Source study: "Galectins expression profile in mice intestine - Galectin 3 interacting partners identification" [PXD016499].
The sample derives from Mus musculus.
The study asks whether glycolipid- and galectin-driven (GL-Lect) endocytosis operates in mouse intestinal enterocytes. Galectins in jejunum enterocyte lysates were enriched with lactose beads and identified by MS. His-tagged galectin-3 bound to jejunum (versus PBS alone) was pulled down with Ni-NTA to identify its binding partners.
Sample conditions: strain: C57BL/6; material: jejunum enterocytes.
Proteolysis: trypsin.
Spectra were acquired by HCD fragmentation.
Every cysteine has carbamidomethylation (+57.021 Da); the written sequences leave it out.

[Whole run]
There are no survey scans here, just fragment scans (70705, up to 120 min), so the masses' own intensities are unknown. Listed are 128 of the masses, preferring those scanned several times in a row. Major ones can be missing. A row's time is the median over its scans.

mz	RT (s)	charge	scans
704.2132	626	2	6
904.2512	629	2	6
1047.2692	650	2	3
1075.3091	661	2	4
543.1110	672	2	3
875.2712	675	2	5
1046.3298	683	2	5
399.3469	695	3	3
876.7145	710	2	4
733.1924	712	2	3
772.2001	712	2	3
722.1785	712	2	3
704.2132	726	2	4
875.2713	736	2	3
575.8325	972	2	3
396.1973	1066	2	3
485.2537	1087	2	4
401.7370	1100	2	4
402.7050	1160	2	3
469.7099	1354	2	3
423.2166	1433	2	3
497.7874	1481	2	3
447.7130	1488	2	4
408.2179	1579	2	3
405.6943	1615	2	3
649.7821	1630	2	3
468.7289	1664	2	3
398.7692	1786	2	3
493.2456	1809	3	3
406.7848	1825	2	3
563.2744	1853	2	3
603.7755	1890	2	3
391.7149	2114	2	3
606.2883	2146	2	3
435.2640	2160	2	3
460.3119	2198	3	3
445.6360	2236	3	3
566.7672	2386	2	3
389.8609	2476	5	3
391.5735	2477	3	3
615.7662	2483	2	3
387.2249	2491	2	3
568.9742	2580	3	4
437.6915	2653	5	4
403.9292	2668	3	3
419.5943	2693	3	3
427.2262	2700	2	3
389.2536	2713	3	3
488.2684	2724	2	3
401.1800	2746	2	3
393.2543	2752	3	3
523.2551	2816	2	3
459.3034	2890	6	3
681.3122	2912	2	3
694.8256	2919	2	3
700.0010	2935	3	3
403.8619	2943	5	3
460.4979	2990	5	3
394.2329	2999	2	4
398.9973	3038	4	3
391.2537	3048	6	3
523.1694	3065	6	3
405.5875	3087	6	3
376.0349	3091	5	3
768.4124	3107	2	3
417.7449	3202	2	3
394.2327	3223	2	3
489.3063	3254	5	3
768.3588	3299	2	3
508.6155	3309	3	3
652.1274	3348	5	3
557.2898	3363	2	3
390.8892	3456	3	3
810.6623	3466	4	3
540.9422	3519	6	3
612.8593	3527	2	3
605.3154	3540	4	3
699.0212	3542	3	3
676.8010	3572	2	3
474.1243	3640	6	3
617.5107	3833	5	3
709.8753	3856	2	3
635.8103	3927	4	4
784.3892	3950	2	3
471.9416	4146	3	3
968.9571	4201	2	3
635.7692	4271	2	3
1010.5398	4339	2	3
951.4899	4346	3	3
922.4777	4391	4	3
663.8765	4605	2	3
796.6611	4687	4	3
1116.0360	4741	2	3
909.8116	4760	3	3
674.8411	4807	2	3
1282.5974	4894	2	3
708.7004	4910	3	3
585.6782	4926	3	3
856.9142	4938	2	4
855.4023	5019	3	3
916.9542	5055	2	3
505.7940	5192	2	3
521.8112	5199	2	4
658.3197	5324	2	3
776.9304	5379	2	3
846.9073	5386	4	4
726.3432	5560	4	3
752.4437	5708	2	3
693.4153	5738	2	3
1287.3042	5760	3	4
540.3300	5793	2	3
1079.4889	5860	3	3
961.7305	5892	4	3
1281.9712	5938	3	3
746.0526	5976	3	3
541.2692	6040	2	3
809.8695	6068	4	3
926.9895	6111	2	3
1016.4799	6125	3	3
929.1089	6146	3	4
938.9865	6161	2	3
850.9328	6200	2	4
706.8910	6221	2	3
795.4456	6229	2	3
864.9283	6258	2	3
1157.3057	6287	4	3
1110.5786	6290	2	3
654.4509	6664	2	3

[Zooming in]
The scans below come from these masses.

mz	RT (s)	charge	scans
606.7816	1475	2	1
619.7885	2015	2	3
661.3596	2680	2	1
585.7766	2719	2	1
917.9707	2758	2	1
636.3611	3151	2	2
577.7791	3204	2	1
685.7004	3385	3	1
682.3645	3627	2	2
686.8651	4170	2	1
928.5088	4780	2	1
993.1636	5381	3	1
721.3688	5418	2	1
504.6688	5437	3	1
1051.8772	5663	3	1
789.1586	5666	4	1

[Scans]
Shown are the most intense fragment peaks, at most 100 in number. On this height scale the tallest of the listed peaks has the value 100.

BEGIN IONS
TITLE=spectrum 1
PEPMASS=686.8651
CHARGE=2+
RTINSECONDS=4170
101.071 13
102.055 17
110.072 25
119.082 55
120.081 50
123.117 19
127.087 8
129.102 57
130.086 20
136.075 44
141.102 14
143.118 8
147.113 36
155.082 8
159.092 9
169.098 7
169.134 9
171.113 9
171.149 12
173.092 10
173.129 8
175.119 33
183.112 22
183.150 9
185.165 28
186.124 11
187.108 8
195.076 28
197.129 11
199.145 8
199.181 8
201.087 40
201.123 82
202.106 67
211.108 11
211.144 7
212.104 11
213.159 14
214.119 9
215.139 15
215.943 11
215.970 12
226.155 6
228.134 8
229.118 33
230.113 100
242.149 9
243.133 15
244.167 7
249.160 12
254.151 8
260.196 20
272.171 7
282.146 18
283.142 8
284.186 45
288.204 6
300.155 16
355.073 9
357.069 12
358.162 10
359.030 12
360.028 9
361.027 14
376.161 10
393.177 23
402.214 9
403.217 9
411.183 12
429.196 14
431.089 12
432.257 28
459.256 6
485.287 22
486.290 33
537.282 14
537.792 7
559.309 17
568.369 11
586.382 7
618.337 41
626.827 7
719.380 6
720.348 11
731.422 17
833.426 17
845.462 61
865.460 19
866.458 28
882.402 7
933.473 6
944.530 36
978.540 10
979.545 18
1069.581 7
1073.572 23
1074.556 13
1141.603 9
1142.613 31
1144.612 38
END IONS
Likeliest peptide: EVAEVNLWGTVR (99%)
What each peak is:
a2	201.123
y7	845.462
y5	618.337
y10	1144.612
y8	944.530
y1	175.119
b2	229.118
y4	432.257
y9	1073.572
b3-H2O	282.146
a1	102.055
y6	731.422
b3	300.155
b4	429.196
b4-H2O	411.183
b2-H2O	211.108
immonium W	159.092

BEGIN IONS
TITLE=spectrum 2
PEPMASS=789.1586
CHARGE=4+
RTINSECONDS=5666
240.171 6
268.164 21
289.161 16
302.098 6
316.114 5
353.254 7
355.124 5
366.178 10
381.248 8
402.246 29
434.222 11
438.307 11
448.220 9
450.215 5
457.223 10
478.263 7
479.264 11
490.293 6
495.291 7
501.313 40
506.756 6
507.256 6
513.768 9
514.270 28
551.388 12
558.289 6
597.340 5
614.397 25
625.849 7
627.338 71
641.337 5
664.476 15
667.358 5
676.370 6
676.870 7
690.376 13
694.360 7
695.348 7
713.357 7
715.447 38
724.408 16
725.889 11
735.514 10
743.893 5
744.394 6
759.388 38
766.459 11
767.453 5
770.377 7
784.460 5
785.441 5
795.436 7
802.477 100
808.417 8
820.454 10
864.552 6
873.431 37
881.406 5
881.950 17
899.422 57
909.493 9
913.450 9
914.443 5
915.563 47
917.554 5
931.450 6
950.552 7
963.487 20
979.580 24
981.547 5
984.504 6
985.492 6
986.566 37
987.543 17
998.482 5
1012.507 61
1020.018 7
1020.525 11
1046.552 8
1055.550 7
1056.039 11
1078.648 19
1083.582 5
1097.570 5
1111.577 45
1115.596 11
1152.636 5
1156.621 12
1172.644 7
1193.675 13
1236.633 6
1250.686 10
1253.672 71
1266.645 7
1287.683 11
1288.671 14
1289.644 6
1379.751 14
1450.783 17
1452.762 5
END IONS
Likeliest peptide: ICGLSPTTTLAIYFEVVNQHNAPIPQGGR (99%)
What each peak is:
y16-NH3++	873.431
y5	514.270
y17++	963.487
y16++	881.950
y3	289.161
y7	724.408
y12	1288.671
b11	1115.596
y18++ isotope	1020.525
y9	909.493
b9-H2O	913.450
y10	1046.552
y15++	808.417
y19++	1055.550
y18++	1020.018
y8	795.436
y13++	694.360
b9	931.450
y14++ isotope	744.394
b27-H2O++	1452.762
y14++	743.893
b11-H2O	1097.570
Probable second peptide in the scan: KPLVIIAEDVDGEALSTLVLNR, charge 3, m/z 789.12; its peaks: y3 402.246, b4 438.307, y4 501.313, b5 551.388, y5 614.397, b6 664.476, y6 715.447, b7 735.514, y7 802.477, b8 864.552, y8 915.563, b9 979.580, b10 1078.648, b11 1193.675, y12 1287.683, b14 1450.783

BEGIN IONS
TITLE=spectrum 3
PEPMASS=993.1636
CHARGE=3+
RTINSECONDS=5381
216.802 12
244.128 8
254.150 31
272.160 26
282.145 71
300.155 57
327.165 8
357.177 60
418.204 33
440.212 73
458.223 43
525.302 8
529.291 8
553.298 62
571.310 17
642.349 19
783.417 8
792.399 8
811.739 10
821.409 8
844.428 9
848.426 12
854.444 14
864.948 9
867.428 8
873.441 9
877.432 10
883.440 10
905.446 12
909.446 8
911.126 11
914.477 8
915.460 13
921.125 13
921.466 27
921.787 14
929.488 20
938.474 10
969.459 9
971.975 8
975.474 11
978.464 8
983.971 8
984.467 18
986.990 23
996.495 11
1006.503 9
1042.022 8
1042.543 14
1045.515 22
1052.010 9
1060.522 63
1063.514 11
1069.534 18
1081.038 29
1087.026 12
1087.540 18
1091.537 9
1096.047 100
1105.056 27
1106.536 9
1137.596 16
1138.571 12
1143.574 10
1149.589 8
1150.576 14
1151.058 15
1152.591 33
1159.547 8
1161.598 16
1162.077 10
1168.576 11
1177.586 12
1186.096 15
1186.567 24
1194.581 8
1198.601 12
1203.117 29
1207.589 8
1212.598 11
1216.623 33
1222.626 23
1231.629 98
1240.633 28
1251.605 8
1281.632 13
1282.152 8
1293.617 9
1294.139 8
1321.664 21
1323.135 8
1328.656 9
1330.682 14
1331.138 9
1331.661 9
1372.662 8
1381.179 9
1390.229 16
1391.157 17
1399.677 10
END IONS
Likeliest peptide: no confident match

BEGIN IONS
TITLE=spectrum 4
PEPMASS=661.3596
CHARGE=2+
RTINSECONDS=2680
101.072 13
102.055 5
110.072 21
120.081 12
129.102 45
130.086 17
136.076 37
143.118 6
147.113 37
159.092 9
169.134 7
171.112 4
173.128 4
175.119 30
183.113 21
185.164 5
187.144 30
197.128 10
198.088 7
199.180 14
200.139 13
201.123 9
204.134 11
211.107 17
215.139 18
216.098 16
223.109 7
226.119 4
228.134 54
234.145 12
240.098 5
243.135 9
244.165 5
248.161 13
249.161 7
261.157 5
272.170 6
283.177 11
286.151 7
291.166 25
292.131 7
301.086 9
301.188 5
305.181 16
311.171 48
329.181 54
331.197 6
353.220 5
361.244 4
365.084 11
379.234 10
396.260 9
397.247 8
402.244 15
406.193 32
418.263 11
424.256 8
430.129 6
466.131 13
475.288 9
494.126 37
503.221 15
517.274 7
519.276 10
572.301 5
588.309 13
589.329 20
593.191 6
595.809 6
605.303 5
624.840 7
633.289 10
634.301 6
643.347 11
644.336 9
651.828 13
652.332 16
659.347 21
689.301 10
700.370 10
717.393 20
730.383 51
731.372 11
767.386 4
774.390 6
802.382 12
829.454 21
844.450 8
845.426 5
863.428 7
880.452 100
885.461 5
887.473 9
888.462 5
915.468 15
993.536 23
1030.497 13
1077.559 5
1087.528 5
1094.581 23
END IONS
Likeliest peptide: LNTIYQNNLTK (99%)
What each peak is:
y7	880.452
b3	329.181
b2	228.134
b3-H2O	311.171
y1-H2O	129.102
y1	147.113
immonium Y	136.076
y8	993.536
y9	1094.581
y6	717.393
y5	589.329
b2-NH3	211.107
y1-NH3	130.086
immonium Q	101.072
a2	200.139
y2	248.161
y4	475.288
b4-H2O	424.256
y7-NH3	863.428
y10-H2O++	595.809
y5-NH3	572.301
a3	301.188
y9-NH3	1077.559
y3	361.244

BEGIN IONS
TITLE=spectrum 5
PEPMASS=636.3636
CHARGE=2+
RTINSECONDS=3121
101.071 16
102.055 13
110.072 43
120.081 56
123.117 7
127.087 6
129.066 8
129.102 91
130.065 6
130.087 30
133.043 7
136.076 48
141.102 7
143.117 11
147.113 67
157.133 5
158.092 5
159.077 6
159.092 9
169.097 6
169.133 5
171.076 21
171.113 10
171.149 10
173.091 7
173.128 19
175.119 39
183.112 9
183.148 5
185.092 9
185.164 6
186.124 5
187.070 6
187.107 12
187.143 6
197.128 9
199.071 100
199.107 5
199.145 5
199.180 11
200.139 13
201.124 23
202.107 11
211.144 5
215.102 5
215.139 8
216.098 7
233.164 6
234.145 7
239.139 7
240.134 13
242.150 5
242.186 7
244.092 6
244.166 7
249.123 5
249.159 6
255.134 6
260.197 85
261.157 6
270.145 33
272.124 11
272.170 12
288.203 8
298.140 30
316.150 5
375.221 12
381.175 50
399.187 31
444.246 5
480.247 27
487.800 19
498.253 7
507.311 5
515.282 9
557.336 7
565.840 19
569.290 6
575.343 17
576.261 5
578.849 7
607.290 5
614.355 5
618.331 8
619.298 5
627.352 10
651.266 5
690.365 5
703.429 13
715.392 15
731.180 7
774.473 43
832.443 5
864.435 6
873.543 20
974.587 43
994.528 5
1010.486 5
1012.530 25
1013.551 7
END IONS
Likeliest peptide: [+26.0157]-DGVTVAKSIDLK (85%) / something unlisted (15%)
What each peak is:
b2	199.071
y1-H2O	129.102
y2	260.197
y1	147.113
b4-H2O	381.175
y9	974.587
y7	774.473
a3	270.145
b4	399.187
b3	298.140
y1-NH3	130.087
b5-H2O	480.247
b10	1012.530
VT internal	201.124
a2	171.076
y8	873.543
y9++	487.800
VT-CO internal	173.128
y11++	565.840
y5	575.343
AK internal	200.139
y6	703.429
y3	375.221
VA-CO internal	143.117
precursor-H2O++	627.352
VA internal	171.113
VT-H2O internal	183.112
y5-H2O	557.336
y2-H2O	242.186
b5	498.253
b6	569.290
SID internal	316.150
b10-H2O	994.528
KSID internal	444.246

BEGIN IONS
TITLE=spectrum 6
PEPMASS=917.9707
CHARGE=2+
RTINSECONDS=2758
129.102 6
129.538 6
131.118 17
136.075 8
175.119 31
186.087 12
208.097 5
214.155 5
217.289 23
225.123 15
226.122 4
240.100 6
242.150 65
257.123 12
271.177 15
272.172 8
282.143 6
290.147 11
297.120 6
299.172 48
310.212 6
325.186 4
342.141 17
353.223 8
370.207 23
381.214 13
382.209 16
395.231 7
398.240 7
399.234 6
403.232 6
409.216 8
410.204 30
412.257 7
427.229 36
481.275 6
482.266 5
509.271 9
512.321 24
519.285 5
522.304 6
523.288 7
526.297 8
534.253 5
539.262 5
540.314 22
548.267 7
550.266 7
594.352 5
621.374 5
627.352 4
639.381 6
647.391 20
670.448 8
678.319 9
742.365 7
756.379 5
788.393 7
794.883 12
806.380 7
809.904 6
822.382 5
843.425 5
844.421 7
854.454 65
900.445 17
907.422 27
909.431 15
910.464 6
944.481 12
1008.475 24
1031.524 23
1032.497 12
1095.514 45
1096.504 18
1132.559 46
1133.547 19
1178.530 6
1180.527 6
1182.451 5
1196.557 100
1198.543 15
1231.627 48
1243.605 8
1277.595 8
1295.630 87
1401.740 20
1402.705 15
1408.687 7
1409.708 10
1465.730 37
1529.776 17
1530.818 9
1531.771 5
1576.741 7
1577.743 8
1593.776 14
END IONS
Likeliest peptide: LQQGIVTSTTQQM[+15.9949]IDR (99%)
What each peak is:
y10	1196.557
y11	1295.630
b2	242.150
y11-CH4SO	1231.627
QGI internal	299.172
y10-CH4SO	1132.559
y9	1095.514
y13	1465.730
b4	427.229
y1	175.119
b4-NH3	410.204
y7	907.422
a5	512.321
y8	1008.475
b3	370.207
b5	540.314
y13-CH4SO	1401.740
b2-NH3	225.123
y14	1593.776
QQ internal	257.123
QG internal	186.087
y8-CH4SO	944.481
y2	290.147
y5	678.319
b4-H2O	409.216
y14-NH3 isotope	1577.743
y11-H2O	1277.595
y6	806.380
y4	550.266
QGIV internal	398.240
y12	1408.687
y14-NH3	1576.741
b5-NH3	523.288
y9++	548.267
y14-H2O++	788.393
b6	639.381
b5-H2O	522.304
y3	403.232
a4	399.234
y10-H2O	1178.530
b6-H2O	621.374
y9-H2O++	539.262
y7-CH4SO	843.425
a2	214.155

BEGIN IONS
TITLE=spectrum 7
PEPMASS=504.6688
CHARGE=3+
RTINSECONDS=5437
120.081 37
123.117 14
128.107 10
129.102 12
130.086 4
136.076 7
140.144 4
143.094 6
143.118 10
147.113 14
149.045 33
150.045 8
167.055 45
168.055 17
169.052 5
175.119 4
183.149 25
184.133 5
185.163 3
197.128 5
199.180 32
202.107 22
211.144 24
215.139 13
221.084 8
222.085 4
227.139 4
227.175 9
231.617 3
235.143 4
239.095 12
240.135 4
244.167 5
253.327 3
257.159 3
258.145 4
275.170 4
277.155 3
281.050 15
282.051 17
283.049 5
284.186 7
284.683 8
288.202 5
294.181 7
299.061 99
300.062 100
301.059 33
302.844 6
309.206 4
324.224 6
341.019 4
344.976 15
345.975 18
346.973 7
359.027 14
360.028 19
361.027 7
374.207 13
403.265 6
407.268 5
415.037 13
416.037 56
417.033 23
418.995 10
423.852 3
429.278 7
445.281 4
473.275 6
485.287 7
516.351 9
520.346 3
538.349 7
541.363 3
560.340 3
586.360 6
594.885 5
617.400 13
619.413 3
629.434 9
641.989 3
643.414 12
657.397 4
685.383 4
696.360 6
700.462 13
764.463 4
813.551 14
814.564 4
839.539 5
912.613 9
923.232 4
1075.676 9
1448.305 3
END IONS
Likeliest peptide: LLPLYVLALLKQK (99%)
What each peak is:
a2	199.180
y7	813.551
y1	147.113
y6	700.462
y11++	643.414
y1-H2O	129.102
y9	1075.676
b2	227.175
y8	912.613
y4	516.351
y5	629.434
y9++	538.349
immonium Y	136.076
y11+++	429.278
y3	403.265
b3	324.224
y10++	594.885
y1-NH3	130.086
y2	275.170
y2-NH3	258.145
y2-H2O	257.159
b11++	619.413

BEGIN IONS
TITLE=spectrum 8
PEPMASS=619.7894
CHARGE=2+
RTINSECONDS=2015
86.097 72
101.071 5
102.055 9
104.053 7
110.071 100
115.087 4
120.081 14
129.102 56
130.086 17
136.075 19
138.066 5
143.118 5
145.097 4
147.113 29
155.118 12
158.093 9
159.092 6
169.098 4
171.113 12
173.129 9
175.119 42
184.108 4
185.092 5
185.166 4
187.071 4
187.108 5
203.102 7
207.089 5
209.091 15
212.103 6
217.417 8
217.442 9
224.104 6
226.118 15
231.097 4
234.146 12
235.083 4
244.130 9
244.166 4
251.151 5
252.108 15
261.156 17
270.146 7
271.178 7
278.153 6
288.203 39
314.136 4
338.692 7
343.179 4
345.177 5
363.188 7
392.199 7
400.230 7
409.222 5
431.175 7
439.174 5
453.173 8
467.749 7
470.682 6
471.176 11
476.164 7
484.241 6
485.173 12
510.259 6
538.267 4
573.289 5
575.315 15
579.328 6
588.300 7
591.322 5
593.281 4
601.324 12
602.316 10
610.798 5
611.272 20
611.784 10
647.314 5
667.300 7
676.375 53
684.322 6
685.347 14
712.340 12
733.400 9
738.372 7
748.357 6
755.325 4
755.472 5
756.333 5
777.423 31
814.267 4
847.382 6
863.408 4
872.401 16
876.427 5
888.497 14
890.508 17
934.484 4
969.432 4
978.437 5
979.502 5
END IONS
Likeliest peptide: [+26.0157]-KDVDEAYMNK (45%) / something unlisted (55%)
What each peak is:
y1-H2O	129.102
y1	147.113
precursor-NH3++	611.272
immonium Y	136.075
y1-NH3	130.086
y2	261.156
b1	155.118
immonium E	102.055
y2-NH3	244.130
y3	392.199
immonium M	104.053
b6-NH3	667.300
b2	270.146
b7	847.382
b6	684.322
b4	484.241
b8	978.437
y8	969.432
y6	755.325

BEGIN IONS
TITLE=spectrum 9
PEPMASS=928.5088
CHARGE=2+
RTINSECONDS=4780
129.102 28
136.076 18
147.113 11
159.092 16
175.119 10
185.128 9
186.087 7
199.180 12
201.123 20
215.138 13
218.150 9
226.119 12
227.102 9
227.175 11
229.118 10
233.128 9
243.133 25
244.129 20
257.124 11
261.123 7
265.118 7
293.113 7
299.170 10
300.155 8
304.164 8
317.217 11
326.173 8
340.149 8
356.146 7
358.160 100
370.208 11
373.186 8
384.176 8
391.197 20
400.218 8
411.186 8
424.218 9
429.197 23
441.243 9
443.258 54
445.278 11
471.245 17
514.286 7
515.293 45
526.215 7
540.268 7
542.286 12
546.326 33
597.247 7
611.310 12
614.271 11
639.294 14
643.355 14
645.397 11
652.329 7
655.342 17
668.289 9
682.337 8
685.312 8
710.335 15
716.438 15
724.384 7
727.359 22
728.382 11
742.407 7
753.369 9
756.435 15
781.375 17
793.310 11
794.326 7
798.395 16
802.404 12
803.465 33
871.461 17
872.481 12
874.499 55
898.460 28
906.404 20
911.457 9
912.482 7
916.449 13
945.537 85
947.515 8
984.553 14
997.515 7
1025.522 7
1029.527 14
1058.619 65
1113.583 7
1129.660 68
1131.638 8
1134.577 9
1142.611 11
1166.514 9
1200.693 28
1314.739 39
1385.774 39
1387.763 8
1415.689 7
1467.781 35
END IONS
Likeliest peptide: LEDIANAALAASAVTQVAK (99%)
What each peak is:
b3	358.160
y10	945.537
y12	1129.660
y11	1058.619
y9	874.499
y14	1314.739
y15	1385.774
y8	803.465
y5	546.326
y13	1200.693
y1-H2O	129.102
b2	243.133
EDIA internal	429.197
b7	727.359
y2-NH3	201.123
b8-NH3	781.375
b4	471.245
b8	798.395
y7	716.438
b7-NH3	710.335
b6-NH3	639.294
a2	215.138
b5	542.286
y4	445.278
IANA internal	370.208
y1	147.113
y3	317.217
y6	645.397
ANA internal	257.124
DI internal	229.118
IAN internal	299.170
IA internal	185.128
y2	218.150
AVTQ internal	400.218
b3-H2O	340.149
DIA internal	300.155
a5	514.286
AN internal	186.087
Probable second peptide in the scan: DKFPEVIINFPDPAQK, charge 2, m/z 929.50; its peaks: b2 244.129, b3 391.197, y6 655.342, y8 916.449, y13 1467.781

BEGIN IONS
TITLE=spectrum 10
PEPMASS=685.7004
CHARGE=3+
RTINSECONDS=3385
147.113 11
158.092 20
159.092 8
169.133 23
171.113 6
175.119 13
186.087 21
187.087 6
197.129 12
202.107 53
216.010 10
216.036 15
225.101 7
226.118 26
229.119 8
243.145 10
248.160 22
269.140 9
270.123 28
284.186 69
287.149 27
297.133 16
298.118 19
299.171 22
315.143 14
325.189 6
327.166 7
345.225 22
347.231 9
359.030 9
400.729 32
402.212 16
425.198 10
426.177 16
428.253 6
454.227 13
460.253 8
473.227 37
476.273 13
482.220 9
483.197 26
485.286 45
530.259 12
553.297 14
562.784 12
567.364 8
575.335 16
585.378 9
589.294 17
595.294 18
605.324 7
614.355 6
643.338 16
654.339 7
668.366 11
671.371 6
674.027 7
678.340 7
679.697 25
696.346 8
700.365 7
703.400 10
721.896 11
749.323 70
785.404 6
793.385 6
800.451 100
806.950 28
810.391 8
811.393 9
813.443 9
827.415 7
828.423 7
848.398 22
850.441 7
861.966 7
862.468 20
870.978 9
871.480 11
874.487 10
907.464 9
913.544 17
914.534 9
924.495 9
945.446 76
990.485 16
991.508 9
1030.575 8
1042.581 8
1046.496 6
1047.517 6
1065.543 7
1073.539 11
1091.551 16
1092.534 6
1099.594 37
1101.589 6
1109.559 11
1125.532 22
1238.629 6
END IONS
Likeliest peptide: QWQGITNKGELPQVEVTK (99%)
What each peak is:
y7	800.451
y10	1099.594
y7++	400.729
y15++	806.950
a2	287.149
b4-NH3	483.197
precursor-H2O+++	679.697
b10-NH3	1125.532
y2	248.160
y16-NH3++	862.468
b2-NH3	298.118
b5-H2O	595.294
y8	913.544
b2-H2O	297.133
b3-NH3	426.177
y5	575.335
b2	315.143
PQVEV internal	553.297
PQVE internal	454.227
y4	476.273
b10-H2O++	562.784
y16++ isotope	871.480
y13++	721.896
y1	147.113
b3-H2O	425.198
y6	703.400
y3	347.231
b4-H2O	482.220
y16++	870.978
immonium W	159.092
b7-H2O	810.391
b6-H2O	696.346
y9	1042.581
y16-H2O++	861.966
KGEL internal	428.253
PQV internal	325.189
b11-NH3	1238.629
y12++	671.371
y11++	614.355
Probable second peptide in the scan: NALVSHLDGTTPVCEDIGR, charge 3, m/z 685.34; its peaks: y1 175.119, b2 186.087, b3 299.171, y3 345.225, y4 460.253, y5 589.294, y6 749.323, y7 848.398, b8 850.441, b9 907.464, y8 945.446, y9 1046.496, b11 1109.559

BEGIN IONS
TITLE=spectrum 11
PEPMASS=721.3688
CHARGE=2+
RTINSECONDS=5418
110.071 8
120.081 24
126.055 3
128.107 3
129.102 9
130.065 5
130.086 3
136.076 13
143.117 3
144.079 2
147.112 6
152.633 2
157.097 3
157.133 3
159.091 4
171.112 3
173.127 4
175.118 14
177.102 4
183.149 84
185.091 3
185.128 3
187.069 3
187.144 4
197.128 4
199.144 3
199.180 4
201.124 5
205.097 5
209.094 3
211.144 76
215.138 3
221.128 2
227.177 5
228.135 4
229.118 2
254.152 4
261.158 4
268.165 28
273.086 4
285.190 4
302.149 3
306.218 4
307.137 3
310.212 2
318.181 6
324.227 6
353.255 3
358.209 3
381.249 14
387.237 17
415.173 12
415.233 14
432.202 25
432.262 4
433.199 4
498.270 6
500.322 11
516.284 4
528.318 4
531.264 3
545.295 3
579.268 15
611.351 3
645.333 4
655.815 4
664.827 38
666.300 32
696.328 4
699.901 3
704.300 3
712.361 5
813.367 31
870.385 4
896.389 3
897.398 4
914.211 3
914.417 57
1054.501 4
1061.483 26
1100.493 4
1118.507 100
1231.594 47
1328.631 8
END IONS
Likeliest peptide: LPLGFTFSFPCR (99%)
What each peak is:
y9	1118.507
a2	183.149
b2	211.144
y7	914.417
y10	1231.594
y11++	664.827
y5	666.300
y6	813.367
PLG internal	268.165
y8	1061.483
y3	432.202
immonium F	120.081
y4	579.268
PLGF internal	415.233
y1	175.118
b4	381.249
y3-NH3	415.173
a5	500.322
y11	1328.631
b3	324.227
LGF internal	318.181
GF internal	205.097
precursor-H2O++	712.361
GF-CO internal	177.102
b3-H2O	306.218
y7-NH3	897.398
b5	528.318
y11-H2O++	655.815
y9-H2O	1100.493
LG internal	171.112
b6-H2O	611.351
a4	353.255
LG-CO internal	143.117

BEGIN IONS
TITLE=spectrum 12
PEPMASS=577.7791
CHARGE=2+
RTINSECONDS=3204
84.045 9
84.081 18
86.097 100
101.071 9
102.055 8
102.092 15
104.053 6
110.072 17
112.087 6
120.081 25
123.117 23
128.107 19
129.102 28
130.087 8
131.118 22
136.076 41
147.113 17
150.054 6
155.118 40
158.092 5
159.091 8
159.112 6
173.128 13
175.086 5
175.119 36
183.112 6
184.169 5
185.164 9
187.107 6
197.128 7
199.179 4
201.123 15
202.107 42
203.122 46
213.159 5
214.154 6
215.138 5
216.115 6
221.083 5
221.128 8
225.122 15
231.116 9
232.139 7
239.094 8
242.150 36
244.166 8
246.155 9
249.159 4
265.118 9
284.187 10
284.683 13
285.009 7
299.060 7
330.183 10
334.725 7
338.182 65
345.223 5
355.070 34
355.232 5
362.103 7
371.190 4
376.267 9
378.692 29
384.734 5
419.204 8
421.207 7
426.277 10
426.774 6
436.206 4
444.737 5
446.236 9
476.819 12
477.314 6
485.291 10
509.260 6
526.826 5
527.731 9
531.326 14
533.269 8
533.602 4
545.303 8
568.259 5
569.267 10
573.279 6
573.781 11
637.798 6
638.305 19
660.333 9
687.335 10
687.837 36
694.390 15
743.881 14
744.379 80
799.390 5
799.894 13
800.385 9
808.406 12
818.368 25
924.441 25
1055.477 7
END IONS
Likeliest peptide: VMDDYSVIGR (99%)
What each peak is:
immonium L/I	86.097
a2	203.122
immonium Y	136.076
y1	175.119
y8	924.441
y6	694.390
y5	531.326
precursor-NH3++	569.267
b2	231.116
y9	1055.477
MDD internal	362.103
y2	232.139
immonium M	104.053
immonium R-NH3	112.087
y3	345.223
y1-NH3	158.092

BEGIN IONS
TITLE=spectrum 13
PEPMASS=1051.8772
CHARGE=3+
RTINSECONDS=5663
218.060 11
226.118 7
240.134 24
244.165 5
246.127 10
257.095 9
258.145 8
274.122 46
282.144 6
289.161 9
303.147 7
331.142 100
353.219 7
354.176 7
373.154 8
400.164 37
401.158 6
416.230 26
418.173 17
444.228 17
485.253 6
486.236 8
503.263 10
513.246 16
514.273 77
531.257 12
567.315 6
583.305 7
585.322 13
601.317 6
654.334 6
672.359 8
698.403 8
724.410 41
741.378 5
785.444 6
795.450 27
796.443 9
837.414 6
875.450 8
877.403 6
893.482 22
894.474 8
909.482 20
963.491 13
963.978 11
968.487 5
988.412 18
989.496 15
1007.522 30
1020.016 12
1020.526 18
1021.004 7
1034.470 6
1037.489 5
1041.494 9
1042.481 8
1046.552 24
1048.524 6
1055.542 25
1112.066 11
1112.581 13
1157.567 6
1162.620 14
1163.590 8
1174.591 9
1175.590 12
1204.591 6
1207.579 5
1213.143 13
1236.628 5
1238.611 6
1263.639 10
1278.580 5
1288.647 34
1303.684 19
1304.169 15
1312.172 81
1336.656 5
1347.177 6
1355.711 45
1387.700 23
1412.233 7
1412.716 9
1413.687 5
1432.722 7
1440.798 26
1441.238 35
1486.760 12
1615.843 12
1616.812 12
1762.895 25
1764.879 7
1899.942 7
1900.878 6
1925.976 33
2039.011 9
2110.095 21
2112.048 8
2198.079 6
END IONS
The same neutral mass as scan 2, in a different charge state and at about the same time. Recurring here: that scan's y7, y8, y9, y10, y12, y17++, y18++ and y19++.
Likeliest peptide: ICGLSPTTTLAIYFEVVNQHNAPIPQGGR (99%)
What each peak is:
b3	331.142
y24++	1312.172
y5	514.273
b2	274.122
y25++	1355.711
y7	724.410
y12	1288.647
y17	1925.976
y8	795.450
a4	416.230
y19++	1055.542
y16	1762.895
y10	1046.552
GLS-H2O internal	240.134
y13	1387.700
y19	2110.095
y9	909.482
y24-NH3++	1303.684
y18++ isotope	1020.526
b4	444.228
CGLS internal	418.173
b5-H2O	513.246
y21++	1162.620
y17++	963.491
y22++	1213.143
PTTTLA internal	585.322
y15	1615.843
b5	531.257
y14	1486.760
y18++	1020.016
y11 isotope	1175.590
CG internal	218.060
y20++	1112.066
a2	246.127
y23++	1263.639
a5	503.263
y11	1174.591
y3	289.161
y18	2039.011
GLS internal	258.145
y26++	1412.233
PQ internal	226.118
a3	303.147
y25-NH3++	1347.177
y11-NH3	1157.567

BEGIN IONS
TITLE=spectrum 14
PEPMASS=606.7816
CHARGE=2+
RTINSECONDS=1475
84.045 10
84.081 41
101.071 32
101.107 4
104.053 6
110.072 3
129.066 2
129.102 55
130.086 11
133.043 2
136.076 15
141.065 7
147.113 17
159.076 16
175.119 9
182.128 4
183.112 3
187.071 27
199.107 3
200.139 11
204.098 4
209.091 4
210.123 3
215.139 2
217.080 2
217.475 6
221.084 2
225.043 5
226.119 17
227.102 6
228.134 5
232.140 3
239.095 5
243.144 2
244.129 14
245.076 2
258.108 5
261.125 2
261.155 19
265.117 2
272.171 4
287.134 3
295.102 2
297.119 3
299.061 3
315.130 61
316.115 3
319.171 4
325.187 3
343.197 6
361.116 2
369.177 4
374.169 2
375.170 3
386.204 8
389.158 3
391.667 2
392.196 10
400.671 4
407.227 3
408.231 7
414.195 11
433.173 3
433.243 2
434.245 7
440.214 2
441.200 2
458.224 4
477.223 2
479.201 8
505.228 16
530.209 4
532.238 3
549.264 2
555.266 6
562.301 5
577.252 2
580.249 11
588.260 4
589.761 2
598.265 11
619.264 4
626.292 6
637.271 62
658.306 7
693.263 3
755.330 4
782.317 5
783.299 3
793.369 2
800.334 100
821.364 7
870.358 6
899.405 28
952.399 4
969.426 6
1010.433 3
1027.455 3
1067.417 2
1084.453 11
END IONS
Likeliest peptide: KDVDEAYMNK (99%)
What each peak is:
y1-H2O	129.102
immonium K-NH3	84.081
y2	261.155
b2-H2O	226.119
y1	147.113
immonium Y	136.076
b2	244.129
precursor-NH3++	598.265
y9	1084.453
y1-NH3	130.086
y3	392.196
immonium E-H2O	84.045
b7	821.364
b6	658.306
y4	555.266
y7	870.358
b2-NH3	227.102
b3	343.197
immonium M	104.053
y8	969.426
y5	626.292
b8	952.399
a1	101.107
y6	755.330
b4	458.224
y3-NH3	375.170
b3-H2O	325.187
DEA internal	316.115
y2-H2O	243.144
b4-NH3	441.200
y9-NH3	1067.417
b4-H2O	440.214
a7	793.369
Probable second peptide in the scan: GEQVYGTCSGR, charge 2, m/z 607.27; its peaks: y1 175.119, b2 187.071, y2 232.140, b3 315.130, y3 319.171, b4 414.195, y4 479.201, y5 580.249, y6 637.271, y7 800.334, y8 899.405, y9 1027.455

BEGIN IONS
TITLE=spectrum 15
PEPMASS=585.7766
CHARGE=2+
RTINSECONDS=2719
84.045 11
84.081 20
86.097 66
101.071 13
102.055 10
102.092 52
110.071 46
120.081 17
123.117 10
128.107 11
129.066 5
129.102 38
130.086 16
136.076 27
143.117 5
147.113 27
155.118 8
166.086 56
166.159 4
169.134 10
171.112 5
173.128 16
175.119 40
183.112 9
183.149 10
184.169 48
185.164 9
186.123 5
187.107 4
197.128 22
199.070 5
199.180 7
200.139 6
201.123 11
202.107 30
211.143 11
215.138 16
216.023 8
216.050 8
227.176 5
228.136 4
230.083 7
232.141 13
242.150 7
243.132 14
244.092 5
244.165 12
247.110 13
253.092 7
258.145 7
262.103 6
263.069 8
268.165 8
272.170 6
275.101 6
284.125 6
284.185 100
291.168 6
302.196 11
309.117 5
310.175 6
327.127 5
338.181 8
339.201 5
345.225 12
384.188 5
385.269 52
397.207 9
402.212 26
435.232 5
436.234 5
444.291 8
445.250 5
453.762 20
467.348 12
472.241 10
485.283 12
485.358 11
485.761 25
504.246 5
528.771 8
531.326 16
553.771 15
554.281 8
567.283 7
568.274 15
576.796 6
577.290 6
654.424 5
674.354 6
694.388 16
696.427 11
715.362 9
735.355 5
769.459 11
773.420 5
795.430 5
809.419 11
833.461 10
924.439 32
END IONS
Compared with scan 12, this peptide measures about 16.00 Da heavier. Shared peaks include that scan's y1, y2, y3, y5, y6 and y8. Shifted by that mass: that scan's b2 to 247.110.
Likeliest peptide: VM[+15.9949]DDYSVIGR (99%)
What each peak is:
immonium L/I	86.097
y1	175.119
y8	924.439
immonium Y	136.076
y5	531.326
y6	694.388
b2	247.110
y2	232.141
y3	345.225
y7	809.419
b2-CH4SO	183.112
y4	444.291

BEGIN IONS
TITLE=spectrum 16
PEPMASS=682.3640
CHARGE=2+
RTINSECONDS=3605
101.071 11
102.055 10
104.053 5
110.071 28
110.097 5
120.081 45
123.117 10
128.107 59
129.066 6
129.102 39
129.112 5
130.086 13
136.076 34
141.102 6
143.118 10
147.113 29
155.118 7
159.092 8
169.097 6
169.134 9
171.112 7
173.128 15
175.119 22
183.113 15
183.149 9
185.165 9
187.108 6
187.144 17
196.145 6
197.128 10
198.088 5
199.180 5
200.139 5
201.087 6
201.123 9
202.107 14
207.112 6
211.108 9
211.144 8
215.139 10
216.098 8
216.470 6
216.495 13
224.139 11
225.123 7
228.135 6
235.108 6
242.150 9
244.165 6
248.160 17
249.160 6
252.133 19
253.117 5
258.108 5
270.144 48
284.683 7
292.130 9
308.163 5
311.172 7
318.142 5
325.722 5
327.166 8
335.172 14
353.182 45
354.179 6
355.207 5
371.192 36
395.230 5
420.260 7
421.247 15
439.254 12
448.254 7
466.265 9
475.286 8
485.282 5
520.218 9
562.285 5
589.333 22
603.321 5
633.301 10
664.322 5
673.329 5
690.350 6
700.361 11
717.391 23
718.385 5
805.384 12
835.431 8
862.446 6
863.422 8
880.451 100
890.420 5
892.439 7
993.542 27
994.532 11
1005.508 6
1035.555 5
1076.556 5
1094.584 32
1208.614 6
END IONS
Compared with scan 4, this peptide measures about 42.01 Da heavier. Shared peaks include that scan's y1, y2, y4, y5, y6, y7, y8 and y9. Shifted by that mass: scan 4's b2 to 270.144, b3 to 371.192.
Likeliest peptide: [+42.0106]-LNTIYQNNLTK (85%) / something unlisted (15%)
What each peak is:
y7	880.451
a1	128.107
b2	270.144
b3-H2O	353.182
y1-H2O	129.102
b3	371.192
immonium Y	136.076
y9	1094.584
y1	147.113
y8	993.542
y6	717.391
y5	589.333
b2-H2O	252.133
y2	248.160
TI-CO internal	187.144
y1-NH3	130.086
immonium Q	101.071
y6-NH3	700.361
TI internal	215.139
TI-H2O internal	197.128
YQ internal	292.130
a2	242.150
b4-H2O	466.265
YQNN internal	520.218
y7-NH3	863.422
NT internal	216.098
y4	475.286
NL internal	228.135
y10	1208.614
y7-H2O	862.446
NL-CO internal	200.139
a1 isotope	129.112
b2-NH3	253.117
NT-H2O internal	198.088

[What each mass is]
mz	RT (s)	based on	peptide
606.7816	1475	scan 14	KDVDEAYMNK
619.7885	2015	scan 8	[+26.0157]-KDVDEAYMNK (only a guess)
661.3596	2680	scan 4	LNTIYQNNLTK
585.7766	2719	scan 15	VM[+15.9949]DDYSVIGR
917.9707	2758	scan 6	LQQGIVTSTTQQM[+15.9949]IDR
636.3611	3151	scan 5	[+26.0157]-DGVTVAKSIDLK
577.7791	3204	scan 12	VMDDYSVIGR
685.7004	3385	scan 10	QWQGITNKGELPQVEVTK
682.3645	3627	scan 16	[+42.0106]-LNTIYQNNLTK
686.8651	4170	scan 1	EVAEVNLWGTVR
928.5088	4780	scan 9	LEDIANAALAASAVTQVAK
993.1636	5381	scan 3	unknown
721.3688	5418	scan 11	LPLGFTFSFPCR
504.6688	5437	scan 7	LLPLYVLALLKQK
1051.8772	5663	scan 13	ICGLSPTTTLAIYFEVVNQHNAPIPQGGR
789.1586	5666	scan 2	ICGLSPTTTLAIYFEVVNQHNAPIPQGGR